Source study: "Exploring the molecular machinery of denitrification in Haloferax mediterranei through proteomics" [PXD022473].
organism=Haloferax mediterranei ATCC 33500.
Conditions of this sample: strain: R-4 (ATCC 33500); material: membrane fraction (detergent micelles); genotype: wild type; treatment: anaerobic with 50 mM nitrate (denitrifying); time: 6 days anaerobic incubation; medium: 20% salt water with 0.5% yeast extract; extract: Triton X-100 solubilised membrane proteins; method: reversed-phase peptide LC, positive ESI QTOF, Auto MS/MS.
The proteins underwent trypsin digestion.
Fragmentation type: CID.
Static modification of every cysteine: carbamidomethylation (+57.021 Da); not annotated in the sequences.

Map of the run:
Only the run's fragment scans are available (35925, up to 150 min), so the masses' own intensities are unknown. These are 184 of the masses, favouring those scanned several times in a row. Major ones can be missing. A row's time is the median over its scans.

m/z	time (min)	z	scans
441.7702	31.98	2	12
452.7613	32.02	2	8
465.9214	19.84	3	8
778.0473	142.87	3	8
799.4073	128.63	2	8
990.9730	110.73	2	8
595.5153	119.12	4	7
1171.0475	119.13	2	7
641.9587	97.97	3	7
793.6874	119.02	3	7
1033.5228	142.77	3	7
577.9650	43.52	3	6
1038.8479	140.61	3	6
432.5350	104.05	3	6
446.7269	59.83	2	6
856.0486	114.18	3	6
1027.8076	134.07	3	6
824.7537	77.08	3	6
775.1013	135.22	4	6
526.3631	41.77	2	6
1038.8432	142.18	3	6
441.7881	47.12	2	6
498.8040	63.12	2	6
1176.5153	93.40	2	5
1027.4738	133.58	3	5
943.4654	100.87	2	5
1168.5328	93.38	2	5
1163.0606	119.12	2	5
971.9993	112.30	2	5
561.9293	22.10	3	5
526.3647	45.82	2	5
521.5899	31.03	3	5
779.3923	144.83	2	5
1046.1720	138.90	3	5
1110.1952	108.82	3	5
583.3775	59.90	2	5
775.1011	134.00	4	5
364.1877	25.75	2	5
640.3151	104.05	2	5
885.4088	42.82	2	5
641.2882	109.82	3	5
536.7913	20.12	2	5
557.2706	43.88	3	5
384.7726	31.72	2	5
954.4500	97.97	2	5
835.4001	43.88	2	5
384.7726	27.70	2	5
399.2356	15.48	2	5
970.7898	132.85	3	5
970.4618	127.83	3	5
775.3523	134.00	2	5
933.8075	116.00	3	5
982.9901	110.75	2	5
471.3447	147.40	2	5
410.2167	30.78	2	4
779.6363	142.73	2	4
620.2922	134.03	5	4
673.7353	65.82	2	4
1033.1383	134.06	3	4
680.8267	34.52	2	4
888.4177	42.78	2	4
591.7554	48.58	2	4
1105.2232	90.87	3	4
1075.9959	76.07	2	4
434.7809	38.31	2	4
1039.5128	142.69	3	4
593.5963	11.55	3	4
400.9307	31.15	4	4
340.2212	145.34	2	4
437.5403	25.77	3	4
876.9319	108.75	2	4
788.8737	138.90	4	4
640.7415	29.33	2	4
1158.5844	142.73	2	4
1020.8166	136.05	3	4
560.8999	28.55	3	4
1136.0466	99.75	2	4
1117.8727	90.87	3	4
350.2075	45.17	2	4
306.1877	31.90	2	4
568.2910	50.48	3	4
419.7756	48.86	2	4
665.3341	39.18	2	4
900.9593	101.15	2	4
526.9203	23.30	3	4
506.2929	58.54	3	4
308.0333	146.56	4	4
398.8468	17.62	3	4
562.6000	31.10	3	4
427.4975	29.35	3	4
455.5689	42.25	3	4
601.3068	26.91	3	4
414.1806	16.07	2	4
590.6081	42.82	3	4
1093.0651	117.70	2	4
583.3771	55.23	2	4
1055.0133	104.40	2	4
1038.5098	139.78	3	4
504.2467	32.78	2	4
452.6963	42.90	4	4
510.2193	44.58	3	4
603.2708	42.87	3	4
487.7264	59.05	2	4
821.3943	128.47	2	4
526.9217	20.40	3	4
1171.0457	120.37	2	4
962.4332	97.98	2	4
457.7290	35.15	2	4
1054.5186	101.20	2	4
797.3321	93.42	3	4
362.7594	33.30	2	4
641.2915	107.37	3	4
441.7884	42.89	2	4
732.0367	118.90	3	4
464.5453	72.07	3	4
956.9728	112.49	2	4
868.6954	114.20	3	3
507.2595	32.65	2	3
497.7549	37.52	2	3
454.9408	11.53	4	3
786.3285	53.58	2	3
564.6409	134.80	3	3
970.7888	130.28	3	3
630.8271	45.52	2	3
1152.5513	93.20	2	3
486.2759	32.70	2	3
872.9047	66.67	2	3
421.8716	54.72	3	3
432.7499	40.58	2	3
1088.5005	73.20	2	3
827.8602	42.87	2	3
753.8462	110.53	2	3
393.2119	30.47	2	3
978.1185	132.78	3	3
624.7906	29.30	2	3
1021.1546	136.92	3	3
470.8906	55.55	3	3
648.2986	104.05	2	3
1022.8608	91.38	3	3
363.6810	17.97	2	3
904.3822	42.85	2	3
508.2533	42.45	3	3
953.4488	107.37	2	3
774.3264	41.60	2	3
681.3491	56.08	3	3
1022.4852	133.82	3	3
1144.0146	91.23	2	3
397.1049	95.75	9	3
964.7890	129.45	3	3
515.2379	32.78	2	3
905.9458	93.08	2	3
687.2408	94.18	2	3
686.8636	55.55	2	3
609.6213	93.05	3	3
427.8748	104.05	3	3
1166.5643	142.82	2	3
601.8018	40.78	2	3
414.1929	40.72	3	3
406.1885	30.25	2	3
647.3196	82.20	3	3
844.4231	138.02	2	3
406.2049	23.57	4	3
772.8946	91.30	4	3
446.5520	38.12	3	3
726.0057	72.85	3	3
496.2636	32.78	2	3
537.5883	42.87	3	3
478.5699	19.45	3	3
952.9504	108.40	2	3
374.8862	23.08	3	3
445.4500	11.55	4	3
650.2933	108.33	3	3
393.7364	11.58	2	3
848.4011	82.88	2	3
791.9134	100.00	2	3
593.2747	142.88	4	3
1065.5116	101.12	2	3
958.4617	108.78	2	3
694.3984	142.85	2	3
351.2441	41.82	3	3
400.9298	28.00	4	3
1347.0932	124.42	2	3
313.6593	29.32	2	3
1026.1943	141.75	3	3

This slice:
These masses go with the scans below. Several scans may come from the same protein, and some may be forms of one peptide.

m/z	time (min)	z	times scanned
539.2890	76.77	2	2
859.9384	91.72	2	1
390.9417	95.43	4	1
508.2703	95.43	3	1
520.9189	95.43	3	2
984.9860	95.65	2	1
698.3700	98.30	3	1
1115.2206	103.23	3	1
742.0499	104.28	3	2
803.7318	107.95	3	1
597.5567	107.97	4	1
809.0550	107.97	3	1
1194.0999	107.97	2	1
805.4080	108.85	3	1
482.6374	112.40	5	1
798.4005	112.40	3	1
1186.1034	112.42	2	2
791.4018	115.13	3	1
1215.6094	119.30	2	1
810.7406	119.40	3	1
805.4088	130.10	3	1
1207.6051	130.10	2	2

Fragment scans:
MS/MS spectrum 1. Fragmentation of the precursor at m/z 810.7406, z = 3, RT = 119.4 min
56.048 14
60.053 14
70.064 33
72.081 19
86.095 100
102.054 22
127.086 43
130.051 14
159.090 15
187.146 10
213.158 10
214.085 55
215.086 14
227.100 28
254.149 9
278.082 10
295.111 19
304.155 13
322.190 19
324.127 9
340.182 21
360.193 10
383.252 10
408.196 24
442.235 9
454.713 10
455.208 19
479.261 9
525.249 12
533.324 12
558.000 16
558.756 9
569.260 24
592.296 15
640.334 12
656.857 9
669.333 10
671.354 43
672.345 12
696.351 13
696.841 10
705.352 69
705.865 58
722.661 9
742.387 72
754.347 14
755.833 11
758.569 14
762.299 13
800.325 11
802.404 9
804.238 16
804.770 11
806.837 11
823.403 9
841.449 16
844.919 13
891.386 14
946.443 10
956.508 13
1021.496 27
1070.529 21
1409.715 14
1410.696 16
Putative IDs:
  FM(+15.99)LVDDK(+43.01)LPELDNVASYVFR, toss-up
Peak labels: imm. P at 70.064, imm. V at 72.081, imm. L/I at 86.095, imm. E at 102.054, internal LV at 213.158, b2 at 295.111, y2 at 322.190, internal M(+15.99)LV at 360.193, b3 at 408.196, b7(2+) at 454.713, internal PELDN at 569.260, y5 at 671.354, y12-18(2+) at 696.351, y12-17(2+) at 696.841, y12(2+) at 705.352, y6 at 742.387, y7 at 841.449, b14(2+) at 844.919, b7-17 at 891.386, b8 at 1021.496, y9 at 1070.529, y12 at 1409.715

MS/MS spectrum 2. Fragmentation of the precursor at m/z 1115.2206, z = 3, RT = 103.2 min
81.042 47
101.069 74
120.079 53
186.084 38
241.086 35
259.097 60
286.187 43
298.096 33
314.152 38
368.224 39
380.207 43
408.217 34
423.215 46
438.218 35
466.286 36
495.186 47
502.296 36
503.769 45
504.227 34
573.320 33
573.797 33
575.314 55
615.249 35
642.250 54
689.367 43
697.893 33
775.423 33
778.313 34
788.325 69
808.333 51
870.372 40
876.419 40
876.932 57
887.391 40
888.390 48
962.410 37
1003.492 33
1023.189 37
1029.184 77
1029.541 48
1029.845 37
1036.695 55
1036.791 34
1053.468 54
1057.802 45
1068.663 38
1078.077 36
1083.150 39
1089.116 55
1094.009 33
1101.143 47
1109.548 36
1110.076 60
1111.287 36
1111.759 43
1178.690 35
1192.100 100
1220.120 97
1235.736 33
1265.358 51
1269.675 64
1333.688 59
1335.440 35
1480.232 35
Putative IDs:
  EEQGSFQVGYLAGLLTTQEFAAGAGETTPDKK, very likely
Peak labels: imm. Q at 101.069, imm. F at 120.079, b2-18 at 241.086, b2 at 259.097, b7-18 at 788.325, y17(2+) at 876.419, b8-18 at 887.391, b8-17 at 888.390, b9 at 962.410, y10 at 1003.492, y30(3+) at 1029.184, precursor-17(3+) at 1109.548, y22(2+) at 1110.076, y24(2+) at 1220.120, y25(2+) at 1269.675, y26(2+) at 1333.688

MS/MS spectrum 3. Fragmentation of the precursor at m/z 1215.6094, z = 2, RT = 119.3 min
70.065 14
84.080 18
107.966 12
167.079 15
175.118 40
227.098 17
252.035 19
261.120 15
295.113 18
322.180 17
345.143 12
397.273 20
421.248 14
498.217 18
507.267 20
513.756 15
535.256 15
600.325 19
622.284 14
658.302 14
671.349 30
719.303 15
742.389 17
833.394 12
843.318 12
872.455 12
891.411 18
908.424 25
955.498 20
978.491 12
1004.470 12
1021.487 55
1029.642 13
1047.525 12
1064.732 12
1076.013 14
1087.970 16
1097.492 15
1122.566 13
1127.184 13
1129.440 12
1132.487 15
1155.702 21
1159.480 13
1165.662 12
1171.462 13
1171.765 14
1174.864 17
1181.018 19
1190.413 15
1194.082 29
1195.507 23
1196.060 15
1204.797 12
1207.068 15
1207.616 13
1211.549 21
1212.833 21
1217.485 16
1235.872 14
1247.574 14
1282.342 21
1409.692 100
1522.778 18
Putative IDs:
  FM(+15.99)LVDDK(+43.01)LPELDNVASYVFR, very likely
Peak labels: imm. P at 70.065, y1 at 175.118, b2 at 295.113, y2 at 322.180, y3 at 421.248, b4 at 507.267, b5 at 622.284, y5 at 671.349, b6-18 at 719.303, y6 at 742.389, b7 at 908.424, y8 at 955.498, b8-17 at 1004.470, b8 at 1021.487, precursor-17(2+) at 1207.068, b10 at 1247.574, y12 at 1409.692, y13 at 1522.778

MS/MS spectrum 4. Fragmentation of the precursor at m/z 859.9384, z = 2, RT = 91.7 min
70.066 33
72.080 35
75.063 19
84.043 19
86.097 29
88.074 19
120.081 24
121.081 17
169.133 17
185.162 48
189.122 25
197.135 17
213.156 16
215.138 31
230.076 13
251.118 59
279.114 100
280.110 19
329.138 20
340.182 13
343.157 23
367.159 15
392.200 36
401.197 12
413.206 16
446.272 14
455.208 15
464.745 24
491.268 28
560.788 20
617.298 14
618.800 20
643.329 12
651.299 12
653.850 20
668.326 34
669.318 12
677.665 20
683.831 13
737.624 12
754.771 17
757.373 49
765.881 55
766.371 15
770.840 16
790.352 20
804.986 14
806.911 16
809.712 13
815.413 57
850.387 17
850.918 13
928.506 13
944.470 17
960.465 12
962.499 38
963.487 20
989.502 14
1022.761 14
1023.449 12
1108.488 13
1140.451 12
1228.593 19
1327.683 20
Putative IDs:
  FMLVDDKLPELDNVA, likely
Peak labels: imm. P at 70.066, imm. V at 72.080, imm. E-18 at 84.043, imm. L/I at 86.097, imm. F at 120.081, y2 at 189.122, internal DN at 230.076, a2 at 251.118, b2 at 279.114, b3 at 392.200, b4 at 491.268, internal PELDNV at 668.326, y7 at 757.373, b13(2+) at 765.881, b14-17(2+) at 806.911, b14(2+) at 815.413, precursor-18(2+) at 850.918, b8 at 962.499, y11 at 1228.593, y12 at 1327.683

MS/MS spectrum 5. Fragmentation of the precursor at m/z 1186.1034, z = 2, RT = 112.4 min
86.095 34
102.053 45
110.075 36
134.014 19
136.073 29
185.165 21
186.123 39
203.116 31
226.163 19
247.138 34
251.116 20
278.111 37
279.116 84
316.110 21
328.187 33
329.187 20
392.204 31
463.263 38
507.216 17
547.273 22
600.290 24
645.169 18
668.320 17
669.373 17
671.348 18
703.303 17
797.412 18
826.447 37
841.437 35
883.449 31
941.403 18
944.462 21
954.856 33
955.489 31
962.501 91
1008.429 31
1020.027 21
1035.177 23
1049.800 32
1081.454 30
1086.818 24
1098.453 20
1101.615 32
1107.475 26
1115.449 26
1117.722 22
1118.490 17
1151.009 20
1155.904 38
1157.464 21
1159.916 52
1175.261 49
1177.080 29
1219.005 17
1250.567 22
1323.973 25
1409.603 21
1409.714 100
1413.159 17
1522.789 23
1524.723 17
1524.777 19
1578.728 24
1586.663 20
Relative to scan 3, this peptide measures about 59.01 Da lighter. Recurring here: scan 3's y5, y8, y12 and y13.
Putative IDs:
  FMLVDDKLPELDNVASYVFR, very likely
Peak labels: imm. L/I at 86.095, imm. E at 102.053, imm. Y at 136.073, a2 at 251.116, b2 at 279.116, internal LVD at 328.187, b3 at 392.204, internal PELDNV at 668.320, y5 at 671.348, b6-18 at 703.303, y15(2+) at 883.449, y8 at 955.489, b8 at 962.501, precursor-18(2+) at 1177.080, y12 at 1409.714, y13 at 1522.789

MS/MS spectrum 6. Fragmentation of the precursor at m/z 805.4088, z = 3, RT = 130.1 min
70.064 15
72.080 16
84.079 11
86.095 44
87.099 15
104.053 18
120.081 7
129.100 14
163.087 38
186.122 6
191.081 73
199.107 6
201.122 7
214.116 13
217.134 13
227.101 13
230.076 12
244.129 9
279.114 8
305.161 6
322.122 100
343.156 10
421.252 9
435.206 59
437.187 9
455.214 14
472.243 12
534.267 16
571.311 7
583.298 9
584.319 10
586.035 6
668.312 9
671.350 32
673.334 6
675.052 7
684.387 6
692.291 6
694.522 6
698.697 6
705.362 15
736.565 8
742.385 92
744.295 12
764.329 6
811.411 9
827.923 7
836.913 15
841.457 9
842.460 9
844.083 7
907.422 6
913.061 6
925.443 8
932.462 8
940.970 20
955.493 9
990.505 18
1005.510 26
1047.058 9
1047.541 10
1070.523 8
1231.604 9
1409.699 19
Against scan 3, this peptide measures about 16.00 Da lighter. Recurring here: scan 3's y3, y5, y6, y8 and y12. Moved by the same mass: that scan's b8 to 1005.510.
Putative IDs:
  (+43.01)-FMLVDDKLPELDNVASYVFR, very likely
Peak labels: imm. P at 70.064, imm. V at 72.080, imm. K-17 at 84.079, imm. L/I at 86.095, imm. M at 104.053, imm. F at 120.081, a1 at 163.087, b1 at 191.081, internal PE-28 at 199.107, internal PE at 227.101, internal DN at 230.076, internal DK at 244.129, y2-17 at 305.161, b2 at 322.122, y3 at 421.252, b3 at 435.206, internal PELD at 455.214, internal DDKL at 472.243, b4 at 534.267, y10-18(2+) at 583.298, y4 at 584.319, y5 at 671.350, y12(2+) at 705.362, y6 at 742.385, b6 at 764.329, b14-18(2+) at 827.923, b14(2+) at 836.913, y7 at 841.457, y7 13C at 842.460, b16-17(2+) at 907.422, y16-17(2+) at 932.462, y16(2+) at 940.970, y8 at 955.493, y17(2+) at 990.505, b8 at 1005.510, y18(2+) at 1047.058, y9 at 1070.523, b10 at 1231.604, y12 at 1409.699

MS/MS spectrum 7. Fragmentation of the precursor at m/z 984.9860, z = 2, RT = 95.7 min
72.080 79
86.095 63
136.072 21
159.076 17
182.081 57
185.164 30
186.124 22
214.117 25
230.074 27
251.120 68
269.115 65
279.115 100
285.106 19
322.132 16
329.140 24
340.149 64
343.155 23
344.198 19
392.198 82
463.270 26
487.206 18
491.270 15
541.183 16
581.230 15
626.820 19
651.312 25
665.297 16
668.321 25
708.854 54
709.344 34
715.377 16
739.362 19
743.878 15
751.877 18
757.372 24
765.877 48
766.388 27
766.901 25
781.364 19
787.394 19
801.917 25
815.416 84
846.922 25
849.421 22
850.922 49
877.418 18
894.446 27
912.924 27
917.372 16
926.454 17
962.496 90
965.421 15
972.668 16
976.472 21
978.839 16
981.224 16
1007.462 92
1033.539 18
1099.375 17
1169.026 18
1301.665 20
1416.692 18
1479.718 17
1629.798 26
Compared with scan 5, this peptide measures about 402.23 Da lighter. The peaks in common include that scan's b2, b3 and b8. Moved by the same mass: that scan's y5 to 269.115 (y2 here), y12 to 1007.462 (y9 here).
Putative IDs:
  FMLVDDKLPELDNVASY, near certain
Peak labels: imm. V at 72.080, imm. L/I at 86.095, internal AS at 159.076, y1 at 182.081, internal NV-28 at 186.124, internal NV at 214.117, internal DN at 230.074, a2 at 251.120, y2 at 269.115, b2 at 279.115, y3 at 340.149, internal MLV at 344.198, b3 at 392.198, a4 at 463.270, b4 at 491.270, internal PELDNV at 668.321, b12(2+) at 708.854, b13-17(2+) at 757.372, b13(2+) at 765.877, y7 at 781.364, b14(2+) at 815.416, b7 at 849.421, b15(2+) at 850.922, b16(2+) at 894.446, b8 at 962.496, precursor-17(2+) at 976.472, y9 at 1007.462, b11 at 1301.665, b12 at 1416.692, b14 at 1629.798

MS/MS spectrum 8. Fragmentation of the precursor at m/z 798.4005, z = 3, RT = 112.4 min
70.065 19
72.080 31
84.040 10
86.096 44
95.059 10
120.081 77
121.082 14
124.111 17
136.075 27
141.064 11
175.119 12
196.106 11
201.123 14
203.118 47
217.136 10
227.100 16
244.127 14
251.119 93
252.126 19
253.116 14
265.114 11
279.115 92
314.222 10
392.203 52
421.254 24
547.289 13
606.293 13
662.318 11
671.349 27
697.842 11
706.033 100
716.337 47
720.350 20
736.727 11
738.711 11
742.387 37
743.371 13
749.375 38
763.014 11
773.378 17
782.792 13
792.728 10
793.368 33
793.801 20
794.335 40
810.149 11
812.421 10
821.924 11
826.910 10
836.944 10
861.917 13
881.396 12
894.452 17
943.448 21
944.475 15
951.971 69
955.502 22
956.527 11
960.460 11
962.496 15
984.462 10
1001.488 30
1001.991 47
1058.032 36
Compared with scan 5, this peptide measures about 21.99 Da heavier. Shared peaks include scan 5's b2, b3, b8, y5 and y8. Shifted by that mass, divided by the ion's charge: that scan's y15(2+) to 894.452.
Putative IDs:
  FMLVDDKLPELDNVASYVFR and a sodium ion in place of a proton (+21.982 Da), position not fixed by the fragments, very likely
Peak labels: imm. P at 70.065, imm. V at 72.080, imm. L/I at 86.096, imm. F at 120.081, imm. Y at 136.075, y1 at 175.119, internal DK at 244.127, a2 at 251.119, internal E(+21.98)L at 265.114, b2 at 279.115, b3 at 392.203, y3 at 421.254, b5 at 606.293, y5 at 671.349, y12(2+) at 716.337, y6 at 742.387, y19(3+) at 749.375, precursor-17(3+) at 792.728, y14(2+) at 836.944, b15(2+) at 861.917, y15(2+) at 894.452, y16-17(2+) at 943.448, b8-18 at 944.475, y16(2+) at 951.971, y8 at 955.502, b8 at 962.496, y17(2+) at 1001.488, y17(2+) 13C at 1001.991, y18(2+) at 1058.032

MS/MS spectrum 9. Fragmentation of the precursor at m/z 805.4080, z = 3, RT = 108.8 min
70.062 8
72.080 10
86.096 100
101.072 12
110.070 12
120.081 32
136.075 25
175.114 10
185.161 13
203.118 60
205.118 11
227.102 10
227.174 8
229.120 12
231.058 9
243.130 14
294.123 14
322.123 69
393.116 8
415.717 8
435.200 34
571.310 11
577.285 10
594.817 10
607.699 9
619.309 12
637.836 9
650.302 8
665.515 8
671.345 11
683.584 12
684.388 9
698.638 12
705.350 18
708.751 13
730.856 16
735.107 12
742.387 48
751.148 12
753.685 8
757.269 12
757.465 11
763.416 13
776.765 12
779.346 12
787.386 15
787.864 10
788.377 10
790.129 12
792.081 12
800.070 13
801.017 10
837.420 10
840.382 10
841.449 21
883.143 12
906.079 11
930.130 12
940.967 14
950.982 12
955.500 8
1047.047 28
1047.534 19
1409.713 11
Putative IDs:
  (+43.01)-FMLVDDKLPELDNVASYVFR, toss-up
Peak labels: imm. P at 70.062, imm. V at 72.080, imm. L/I at 86.096, imm. F at 120.081, imm. Y at 136.075, internal PE at 227.102, internal LD at 229.120, a2 at 294.123, b2 at 322.123, b3 at 435.200, y5 at 671.345, y12(2+) at 705.350, y6 at 742.387, b13(2+) at 787.386, y7 at 841.449, y16(2+) at 940.967, y8 at 955.500, y18(2+) at 1047.047, y12 at 1409.713

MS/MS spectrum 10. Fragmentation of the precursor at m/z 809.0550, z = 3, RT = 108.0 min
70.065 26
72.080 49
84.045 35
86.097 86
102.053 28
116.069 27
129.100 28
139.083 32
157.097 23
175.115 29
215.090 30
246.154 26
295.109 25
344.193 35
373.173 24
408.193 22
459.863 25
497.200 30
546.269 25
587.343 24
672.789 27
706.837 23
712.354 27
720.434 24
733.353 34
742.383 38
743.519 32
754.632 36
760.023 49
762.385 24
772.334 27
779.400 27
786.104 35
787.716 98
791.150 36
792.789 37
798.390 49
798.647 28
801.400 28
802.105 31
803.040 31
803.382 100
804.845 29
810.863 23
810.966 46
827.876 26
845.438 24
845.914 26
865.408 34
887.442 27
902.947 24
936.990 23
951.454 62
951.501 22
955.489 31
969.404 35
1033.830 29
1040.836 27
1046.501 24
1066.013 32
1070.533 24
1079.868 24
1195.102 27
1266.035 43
Putative IDs:
  FM(+15.99)LVDDKLPELDNVASYVFR, carrying a calcium ion in place of two protons (+37.947 Da) at an undetermined site, toss-up
Peak labels: imm. P at 70.065, imm. V at 72.080, imm. L/I at 86.097, y1 at 175.115, b2 at 295.109, b3-64 at 344.193, b3 at 408.193, y6 at 742.383, y19(3+) at 760.023, precursor-64(3+) at 787.716, precursor-18(3+) at 803.040, precursor-17(3+) at 803.382, b7 at 865.408, y8 at 955.489, y18(2+) at 1066.013, y9 at 1070.533

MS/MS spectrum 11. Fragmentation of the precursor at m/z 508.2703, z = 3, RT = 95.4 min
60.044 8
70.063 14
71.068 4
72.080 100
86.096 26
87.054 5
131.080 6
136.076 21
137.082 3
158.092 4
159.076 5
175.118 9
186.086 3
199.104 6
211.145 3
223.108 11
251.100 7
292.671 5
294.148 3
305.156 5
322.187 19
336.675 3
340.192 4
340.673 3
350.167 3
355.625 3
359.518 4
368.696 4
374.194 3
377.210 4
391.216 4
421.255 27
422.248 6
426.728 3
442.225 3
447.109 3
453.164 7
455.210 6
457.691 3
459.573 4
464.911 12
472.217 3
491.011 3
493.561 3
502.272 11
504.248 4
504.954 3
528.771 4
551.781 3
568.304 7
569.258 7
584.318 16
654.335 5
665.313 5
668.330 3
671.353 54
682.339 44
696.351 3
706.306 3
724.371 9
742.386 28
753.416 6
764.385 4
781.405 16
Compared with scan 8, the neutral mass is about 870.39 Da lighter. Shared peaks include scan 8's y1, y3, y5 and y6.
Putative IDs:
  LPELDNVASYVFR, near certain
Peak labels: imm. S at 60.044, imm. P at 70.063, imm. V at 72.080, imm. L/I at 86.096, imm. N at 87.054, internal AS-28 at 131.080, imm. Y at 136.076, y1-17 at 158.092, internal AS at 159.076, y1 at 175.118, b2 at 211.145, y2-17 at 305.156, y2 at 322.187, b3 at 340.192, y3 at 421.255, internal LDNV at 442.225, internal PELD at 455.210, precursor-18(3+) at 502.272, b5 at 568.304, internal PELDN at 569.258, y4 at 584.318, b6-17 at 665.313, y5 at 671.353, b6 at 682.339, y12-18(2+) at 696.351, y6-18 at 724.371, y6 at 742.386, a7 at 753.416, b7-17 at 764.385, b7 at 781.405

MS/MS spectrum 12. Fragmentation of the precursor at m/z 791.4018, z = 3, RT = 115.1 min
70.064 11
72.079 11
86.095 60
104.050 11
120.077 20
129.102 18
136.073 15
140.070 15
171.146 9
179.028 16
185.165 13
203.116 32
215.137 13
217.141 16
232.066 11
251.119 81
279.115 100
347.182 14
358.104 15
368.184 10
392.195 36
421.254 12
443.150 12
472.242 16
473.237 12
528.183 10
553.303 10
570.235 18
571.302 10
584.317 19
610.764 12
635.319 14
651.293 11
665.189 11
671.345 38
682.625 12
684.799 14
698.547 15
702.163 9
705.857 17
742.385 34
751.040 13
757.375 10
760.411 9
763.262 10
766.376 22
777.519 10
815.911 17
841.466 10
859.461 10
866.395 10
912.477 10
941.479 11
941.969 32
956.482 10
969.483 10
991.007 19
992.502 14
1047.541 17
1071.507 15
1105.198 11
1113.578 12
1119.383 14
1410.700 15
Compared with scan 5, the neutral mass is about 0.99 Da heavier. Shared peaks include scan 5's b2, b3 and y5. Moved by the same mass: scan 5's y8 to 956.482, y12 to 1410.700.
Putative IDs:
  FMLVDDKLPELDN(+0.98)VASYVFR, near certain
Peak labels: imm. P at 70.064, imm. V at 72.079, imm. L/I at 86.095, imm. M at 104.050, imm. Y at 136.073, a2 at 251.119, b2 at 279.115, b3 at 392.195, y3 at 421.254, internal DDKL at 472.242, b8-17(2+) at 473.237, y4 at 584.317, y5 at 671.345, y12(2+) at 705.857, y6 at 742.385, b13-18(2+) at 757.375, b13(2+) at 766.376, b14(2+) at 815.911, y7 at 841.466, y16(2+) at 941.479, y8 at 956.482, y17(2+) at 991.007, y18(2+) at 1047.541, y9 at 1071.507, y12 at 1410.700

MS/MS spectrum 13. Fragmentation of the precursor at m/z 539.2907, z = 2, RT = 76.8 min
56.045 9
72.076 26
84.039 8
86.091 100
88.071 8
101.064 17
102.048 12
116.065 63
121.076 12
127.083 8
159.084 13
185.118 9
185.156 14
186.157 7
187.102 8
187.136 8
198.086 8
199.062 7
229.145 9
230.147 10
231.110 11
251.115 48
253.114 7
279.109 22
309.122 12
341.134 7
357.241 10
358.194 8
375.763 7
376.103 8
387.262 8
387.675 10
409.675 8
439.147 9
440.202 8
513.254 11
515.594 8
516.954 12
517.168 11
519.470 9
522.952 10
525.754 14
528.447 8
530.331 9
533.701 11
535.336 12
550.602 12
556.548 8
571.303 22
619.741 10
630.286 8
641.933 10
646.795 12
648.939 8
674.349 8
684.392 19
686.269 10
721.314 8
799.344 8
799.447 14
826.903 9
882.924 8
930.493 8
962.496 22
Putative IDs:
  FMLVDDKLP, toss-up
Peak labels: b6 at 721.314, y7 at 799.447, y8 at 930.493, b8 at 962.496

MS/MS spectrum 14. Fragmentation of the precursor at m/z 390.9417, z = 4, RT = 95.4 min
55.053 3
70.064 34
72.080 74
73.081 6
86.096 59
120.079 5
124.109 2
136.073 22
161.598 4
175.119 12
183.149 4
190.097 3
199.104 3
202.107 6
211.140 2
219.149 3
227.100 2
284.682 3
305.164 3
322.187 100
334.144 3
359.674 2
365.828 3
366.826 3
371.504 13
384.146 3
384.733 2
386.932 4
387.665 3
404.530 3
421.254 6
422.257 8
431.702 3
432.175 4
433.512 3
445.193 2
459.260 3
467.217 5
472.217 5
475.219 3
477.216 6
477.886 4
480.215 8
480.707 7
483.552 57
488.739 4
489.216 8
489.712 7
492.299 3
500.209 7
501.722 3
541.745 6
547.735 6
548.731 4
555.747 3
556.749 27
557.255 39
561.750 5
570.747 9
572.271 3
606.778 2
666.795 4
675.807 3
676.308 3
Putative IDs: no reliable match

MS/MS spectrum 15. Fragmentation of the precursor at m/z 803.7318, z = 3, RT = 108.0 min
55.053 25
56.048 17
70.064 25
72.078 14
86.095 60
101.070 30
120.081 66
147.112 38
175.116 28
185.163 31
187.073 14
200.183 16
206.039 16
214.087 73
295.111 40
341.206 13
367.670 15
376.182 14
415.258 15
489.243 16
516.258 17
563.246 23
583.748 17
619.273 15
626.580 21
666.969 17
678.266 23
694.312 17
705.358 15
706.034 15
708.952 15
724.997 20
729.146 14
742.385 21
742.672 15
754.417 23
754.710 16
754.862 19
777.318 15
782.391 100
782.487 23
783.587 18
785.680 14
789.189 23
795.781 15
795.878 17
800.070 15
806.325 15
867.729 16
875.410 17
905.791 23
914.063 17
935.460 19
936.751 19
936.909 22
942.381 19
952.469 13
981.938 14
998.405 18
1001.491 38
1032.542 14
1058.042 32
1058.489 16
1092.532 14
Putative IDs: no confident match

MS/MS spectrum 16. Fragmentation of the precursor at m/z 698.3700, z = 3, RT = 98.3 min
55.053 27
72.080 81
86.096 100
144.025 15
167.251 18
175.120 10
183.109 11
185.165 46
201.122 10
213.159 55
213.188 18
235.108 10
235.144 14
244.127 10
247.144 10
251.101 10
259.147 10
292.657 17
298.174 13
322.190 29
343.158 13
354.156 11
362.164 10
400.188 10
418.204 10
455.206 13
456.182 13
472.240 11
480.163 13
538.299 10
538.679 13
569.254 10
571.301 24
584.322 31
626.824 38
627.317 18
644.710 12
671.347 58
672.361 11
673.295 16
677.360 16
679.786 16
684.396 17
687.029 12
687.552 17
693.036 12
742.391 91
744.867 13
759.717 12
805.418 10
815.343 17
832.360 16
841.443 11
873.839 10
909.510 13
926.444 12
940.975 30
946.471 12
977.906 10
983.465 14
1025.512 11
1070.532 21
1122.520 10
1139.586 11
Relative to scan 11, this peptide measures about 570.30 Da heavier. The peaks in common include scan 11's y1, y2, y4, y5 and y6.
Putative IDs:
  LVDDKLPELDNVASYVFR, near certain
Peak labels: imm. V at 72.080, imm. L/I at 86.096, y1 at 175.120, a2 at 185.165, b2 at 213.159, internal VF at 247.144, internal SY at 251.101, y2 at 322.190, internal DDKL at 472.240, internal PELDN at 569.254, b5 at 571.301, y4 at 584.322, b11(2+) at 626.824, y5 at 671.347, b6 at 684.396, y6 at 742.391, y7 at 841.443, y16(2+) at 940.975, y9 at 1070.532

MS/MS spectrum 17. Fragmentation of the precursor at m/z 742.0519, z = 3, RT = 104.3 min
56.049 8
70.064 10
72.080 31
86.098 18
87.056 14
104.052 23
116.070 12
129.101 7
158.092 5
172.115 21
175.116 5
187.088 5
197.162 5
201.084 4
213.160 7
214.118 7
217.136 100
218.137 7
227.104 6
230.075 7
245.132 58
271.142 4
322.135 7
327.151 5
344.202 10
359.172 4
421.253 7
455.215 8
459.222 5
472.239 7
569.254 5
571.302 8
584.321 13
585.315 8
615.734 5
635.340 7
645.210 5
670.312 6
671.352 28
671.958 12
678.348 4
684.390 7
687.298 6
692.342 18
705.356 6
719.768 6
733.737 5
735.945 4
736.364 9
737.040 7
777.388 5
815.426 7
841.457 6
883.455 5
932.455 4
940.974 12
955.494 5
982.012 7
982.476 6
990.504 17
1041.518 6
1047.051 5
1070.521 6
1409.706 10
Against scan 16, this peptide measures about 131.05 Da heavier. The peaks in common include scan 16's y1, y4, y5, y7, y9 and y16(2+). Moved by the same mass, divided by the ion's charge: that scan's b2 to 344.202 (b3 here), b6 to 815.426 (b7 here), b11(2+) to 692.342 (b12(2+) here).
Putative IDs:
  MLVDDKLPELDNVASYVFR, near certain
Peak labels: imm. P at 70.064, imm. V at 72.080, imm. L/I at 86.098, imm. N at 87.056, imm. M at 104.052, y1-17 at 158.092, y1 at 175.116, internal LV at 213.160, internal NV at 214.118, a2 at 217.136, a2 13C at 218.137, internal PE at 227.104, internal DN at 230.075, b2 at 245.132, b3 at 344.202, y3 at 421.253, internal PELD at 455.215, b4 at 459.222, internal DDKL at 472.239, internal PELDN at 569.254, y4 at 584.321, y5 at 671.352, b12(2+) at 692.342, y12(2+) at 705.356, precursor-17(3+) at 736.364, b14(2+) at 777.388, b7 at 815.426, y7 at 841.457, y15(2+) at 883.455, y16-17(2+) at 932.455, y16(2+) at 940.974, y8 at 955.494, y17-17(2+) at 982.012, y17(2+) at 990.504, b9 at 1041.518, y18(2+) at 1047.051, y9 at 1070.521, y12 at 1409.706

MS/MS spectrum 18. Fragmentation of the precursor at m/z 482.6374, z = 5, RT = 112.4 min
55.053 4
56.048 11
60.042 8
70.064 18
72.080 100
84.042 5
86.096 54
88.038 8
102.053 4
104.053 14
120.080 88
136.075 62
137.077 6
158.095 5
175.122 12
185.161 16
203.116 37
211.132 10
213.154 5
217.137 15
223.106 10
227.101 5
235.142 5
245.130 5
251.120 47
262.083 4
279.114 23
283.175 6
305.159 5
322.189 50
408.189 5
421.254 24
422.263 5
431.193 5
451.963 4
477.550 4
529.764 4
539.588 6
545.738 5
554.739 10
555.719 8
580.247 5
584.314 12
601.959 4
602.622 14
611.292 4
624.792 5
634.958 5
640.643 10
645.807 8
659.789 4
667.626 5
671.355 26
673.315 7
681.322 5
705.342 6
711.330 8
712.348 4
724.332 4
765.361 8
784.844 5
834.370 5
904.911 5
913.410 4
Compared with scan 6, the neutral mass is about 5.05 Da lighter. Shared peaks include scan 6's y3, y4 and y5.
Putative IDs:
  FMLVDDKLPELDNVASYVFR plus a calcium ion in place of two protons (+37.947 Da), site not determined, very likely
Peak labels: imm. P at 70.064, imm. V at 72.080, imm. L/I at 86.096, imm. D at 88.038, imm. M at 104.053, imm. F at 120.080, imm. Y at 136.075, imm. Y 13C at 137.077, y1-17 at 158.095, y1 at 175.122, y3(2+) at 211.132, internal ML-28 at 217.137, internal PE at 227.101, internal ML at 245.130, a2 at 251.120, b2 at 279.114, y2-17 at 305.159, y2 at 322.189, y3 at 421.254, y9-18(2+) at 545.738, y9(2+) at 554.739, y4 at 584.314, y15(3+) at 601.959, y10(2+) at 611.292, y5 at 671.355, y17(3+) at 673.315, y12(2+) at 724.332, b13(2+) at 784.844, b16-17(2+) at 904.911, b16(2+) at 913.410

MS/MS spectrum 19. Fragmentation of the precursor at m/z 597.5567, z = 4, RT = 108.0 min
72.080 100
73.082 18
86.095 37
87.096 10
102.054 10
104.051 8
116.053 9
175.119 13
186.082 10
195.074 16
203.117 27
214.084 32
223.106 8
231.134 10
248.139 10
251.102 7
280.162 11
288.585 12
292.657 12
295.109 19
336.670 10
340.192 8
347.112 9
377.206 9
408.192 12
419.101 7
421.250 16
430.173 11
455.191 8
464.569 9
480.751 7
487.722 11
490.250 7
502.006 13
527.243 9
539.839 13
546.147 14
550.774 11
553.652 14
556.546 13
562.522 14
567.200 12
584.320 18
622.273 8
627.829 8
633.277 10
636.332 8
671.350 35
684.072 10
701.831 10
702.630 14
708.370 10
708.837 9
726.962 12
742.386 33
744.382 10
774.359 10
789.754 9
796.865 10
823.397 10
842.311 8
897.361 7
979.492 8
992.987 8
Relative to scan 3, this peptide measures about 43.01 Da lighter. Recurring here: that scan's b2, y1, y3, y5 and y6.
Putative IDs:
  FM(+15.99)LVDDKLPELDNVASYVFR, very likely
Peak labels: imm. V at 72.080, imm. V 13C at 73.082, imm. L/I at 86.095, imm. E at 102.054, imm. M at 104.051, y1 at 175.119, b2 at 295.109, b3 at 408.192, y3 at 421.250, b8-18(2+) at 480.751, y9-17(2+) at 527.243, y4 at 584.320, y5 at 671.350, y6 at 742.386, b14(2+) at 823.397

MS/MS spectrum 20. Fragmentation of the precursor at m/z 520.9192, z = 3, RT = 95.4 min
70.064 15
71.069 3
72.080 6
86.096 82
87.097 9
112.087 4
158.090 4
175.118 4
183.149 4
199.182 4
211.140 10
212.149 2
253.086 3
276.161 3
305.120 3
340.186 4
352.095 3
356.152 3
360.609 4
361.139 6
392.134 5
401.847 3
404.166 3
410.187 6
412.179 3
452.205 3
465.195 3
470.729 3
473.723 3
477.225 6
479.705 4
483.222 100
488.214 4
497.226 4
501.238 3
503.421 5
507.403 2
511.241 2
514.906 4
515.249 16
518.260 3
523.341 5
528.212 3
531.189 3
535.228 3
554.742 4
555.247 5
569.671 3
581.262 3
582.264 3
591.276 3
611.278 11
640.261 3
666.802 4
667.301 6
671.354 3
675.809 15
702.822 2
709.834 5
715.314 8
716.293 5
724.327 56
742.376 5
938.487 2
Relative to scan 11, this peptide measures about 37.95 Da heavier. The peaks in common include that scan's b2, b3, y1, y5 and y6.
Putative IDs:
  LPELDNVASYVFR + a calcium ion in place of two protons (+37.947 Da) (site open), very likely
Peak labels: imm. P at 70.064, imm. P 13C at 71.069, imm. V at 72.080, imm. L/I at 86.096, imm. R-17 at 112.087, y1-17 at 158.090, y1 at 175.118, a2 at 183.149, b2 at 211.140, b3 at 340.186, y12(3+) at 483.222, precursor-18(3+) at 514.906, precursor-17(3+) at 515.249, y9(2+) at 554.742, y9(2+) 13C at 555.247, y10(2+) at 611.278, y11-18(2+) at 666.802, y11-17(2+) at 667.301, y5 at 671.354, y11(2+) at 675.809, y12-18(2+) at 715.314, y12(2+) at 724.327, y6 at 742.376, y8-17 at 938.487

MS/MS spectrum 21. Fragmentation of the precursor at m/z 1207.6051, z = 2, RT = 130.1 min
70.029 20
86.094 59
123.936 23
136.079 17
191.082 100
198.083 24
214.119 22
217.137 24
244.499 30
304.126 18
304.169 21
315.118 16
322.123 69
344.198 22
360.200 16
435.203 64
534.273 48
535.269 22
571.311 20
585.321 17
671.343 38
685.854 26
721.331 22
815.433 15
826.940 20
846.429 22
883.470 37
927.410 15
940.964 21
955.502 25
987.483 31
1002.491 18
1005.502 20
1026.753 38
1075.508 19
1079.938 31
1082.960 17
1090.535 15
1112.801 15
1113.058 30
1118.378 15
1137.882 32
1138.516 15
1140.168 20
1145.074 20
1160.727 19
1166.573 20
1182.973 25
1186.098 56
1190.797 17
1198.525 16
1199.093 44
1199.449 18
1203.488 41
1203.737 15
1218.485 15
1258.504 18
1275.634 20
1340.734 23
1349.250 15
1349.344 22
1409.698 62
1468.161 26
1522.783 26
Putative IDs:
  (+43.01)-FMLVDDKLPELDNVASYVFR, toss-up
Peak labels: imm. L/I at 86.094, b1 at 191.082, b2 at 322.123, internal MLV at 344.198, b3 at 435.203, b4 at 534.273, y5 at 671.343, y15(2+) at 883.470, y16(2+) at 940.964, y8 at 955.502, b8-18 at 987.483, b8 at 1005.502, y10-17 at 1166.573, precursor-17(2+) at 1199.093, y12 at 1409.698, y13 at 1522.783

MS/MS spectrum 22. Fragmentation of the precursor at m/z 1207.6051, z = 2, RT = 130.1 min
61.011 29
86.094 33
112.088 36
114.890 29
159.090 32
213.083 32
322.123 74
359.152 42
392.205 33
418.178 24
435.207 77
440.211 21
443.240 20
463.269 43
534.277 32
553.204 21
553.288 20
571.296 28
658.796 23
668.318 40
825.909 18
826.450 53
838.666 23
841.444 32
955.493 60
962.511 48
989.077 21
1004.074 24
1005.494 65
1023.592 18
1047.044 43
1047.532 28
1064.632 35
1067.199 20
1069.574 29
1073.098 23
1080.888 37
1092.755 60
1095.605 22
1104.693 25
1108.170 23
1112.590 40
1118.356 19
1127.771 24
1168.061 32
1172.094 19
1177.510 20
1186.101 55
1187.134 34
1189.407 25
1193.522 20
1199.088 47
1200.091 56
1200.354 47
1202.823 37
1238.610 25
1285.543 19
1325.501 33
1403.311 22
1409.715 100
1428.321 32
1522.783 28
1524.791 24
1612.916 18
Putative IDs:
  (+43.01)-FMLVDDKLPELDNVASYVFR, long shot
Peak labels: imm. L/I at 86.094, imm. R-17 at 112.088, b2 at 322.123, b3 at 435.207, b4 at 534.277, y7 at 841.444, y8 at 955.493, b8 at 1005.494, y18(2+) at 1047.044, y19(2+) at 1112.590, precursor-17(2+) at 1199.088, y12 at 1409.715, y13 at 1522.783

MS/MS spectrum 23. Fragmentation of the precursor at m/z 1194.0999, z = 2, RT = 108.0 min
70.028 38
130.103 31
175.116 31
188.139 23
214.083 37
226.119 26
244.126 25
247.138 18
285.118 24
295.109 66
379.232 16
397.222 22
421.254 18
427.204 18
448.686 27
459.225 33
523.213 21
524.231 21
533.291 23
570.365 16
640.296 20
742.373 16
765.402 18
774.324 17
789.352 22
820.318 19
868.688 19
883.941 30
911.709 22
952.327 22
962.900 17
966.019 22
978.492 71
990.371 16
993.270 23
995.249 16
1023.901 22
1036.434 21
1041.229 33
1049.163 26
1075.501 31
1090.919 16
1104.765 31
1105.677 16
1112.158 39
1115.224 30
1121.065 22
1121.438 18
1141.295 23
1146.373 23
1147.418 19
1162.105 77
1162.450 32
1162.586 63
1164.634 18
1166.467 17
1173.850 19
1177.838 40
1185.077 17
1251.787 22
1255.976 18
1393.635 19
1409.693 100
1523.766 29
The same neutral mass as scan 19, at another charge and at about the same time. Recurring here: that scan's b2, y1 and y3.
Putative IDs:
  FM(+15.99)LVDDKLPELDNVASYVFR, toss-up
Peak labels: y1 at 175.116, b2 at 295.109, y3 at 421.254, b8 at 978.492, precursor-18(2+) at 1185.077, y12 at 1409.693

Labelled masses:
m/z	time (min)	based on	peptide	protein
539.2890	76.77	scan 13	FMLVDDKLP (uncertain)	ABC transporter (I3R4M5), if the peptide is right
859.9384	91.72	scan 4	FMLVDDKLPELDNVA (uncertain)	ABC transporter (I3R4M5), if the peptide is right
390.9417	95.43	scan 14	unassigned	-
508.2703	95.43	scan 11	LPELDNVASYVFR	ABC transporter (I3R4M5)
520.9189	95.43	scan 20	LPELDNVASYVFR with a calcium ion in place of two protons (+37.947 Da) (unlocalised)	ABC transporter (I3R4M5)
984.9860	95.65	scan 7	FMLVDDKLPELDNVASY	ABC transporter (I3R4M5)
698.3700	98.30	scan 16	LVDDKLPELDNVASYVFR	ABC transporter (I3R4M5)
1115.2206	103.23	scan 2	EEQGSFQVGYLAGLLTTQEFAAGAGETTPDKK	ABC transporter (I3R4M5)
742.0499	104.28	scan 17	MLVDDKLPELDNVASYVFR	ABC transporter (I3R4M5)
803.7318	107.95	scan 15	unassigned	-
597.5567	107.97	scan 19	FM(+15.99)LVDDKLPELDNVASYVFR	ABC transporter (I3R4M5)
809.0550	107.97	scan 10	FM(+15.99)LVDDKLPELDNVASYVFR, carrying a calcium ion in place of two protons (+37.947 Da) at an undetermined site (only a guess)	ABC transporter (I3R4M5), if the peptide is right
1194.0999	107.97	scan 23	FM(+15.99)LVDDKLPELDNVASYVFR (uncertain)	ABC transporter (I3R4M5), if the peptide is right
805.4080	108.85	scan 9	(+43.01)-FMLVDDKLPELDNVASYVFR (only a guess)	ABC transporter (I3R4M5), if the peptide is right
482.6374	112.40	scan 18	FMLVDDKLPELDNVASYVFR, carrying a calcium ion in place of two protons (+37.947 Da) at an undetermined site	ABC transporter (I3R4M5)
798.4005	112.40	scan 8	FMLVDDKLPELDNVASYVFR + a sodium ion in place of a proton (+21.982 Da) (site open)	ABC transporter (I3R4M5)
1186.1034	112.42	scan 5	FMLVDDKLPELDNVASYVFR	ABC transporter (I3R4M5)
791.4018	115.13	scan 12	FMLVDDKLPELDN(+0.98)VASYVFR	ABC transporter (I3R4M5)
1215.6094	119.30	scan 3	FM(+15.99)LVDDK(+43.01)LPELDNVASYVFR	ABC transporter (I3R4M5)
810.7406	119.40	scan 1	FM(+15.99)LVDDK(+43.01)LPELDNVASYVFR (only a guess)	ABC transporter (I3R4M5), if the peptide is right
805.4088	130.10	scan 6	(+43.01)-FMLVDDKLPELDNVASYVFR	ABC transporter (I3R4M5)
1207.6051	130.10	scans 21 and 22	(+43.01)-FMLVDDKLPELDNVASYVFR (only a guess)	ABC transporter (I3R4M5), if the peptide is right

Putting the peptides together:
- Scans 2, 3, 5, 6, 7, 8, 11, 12, 16, 17, 18, 19 and 20: 6 peptides of ABC transporter (HFX_1477, I3R4M5). These scans cover residues 143-194 of its 374 residues. Scans 1, 4, 9, 10, 13, 21, 22 and 23 may belong here too.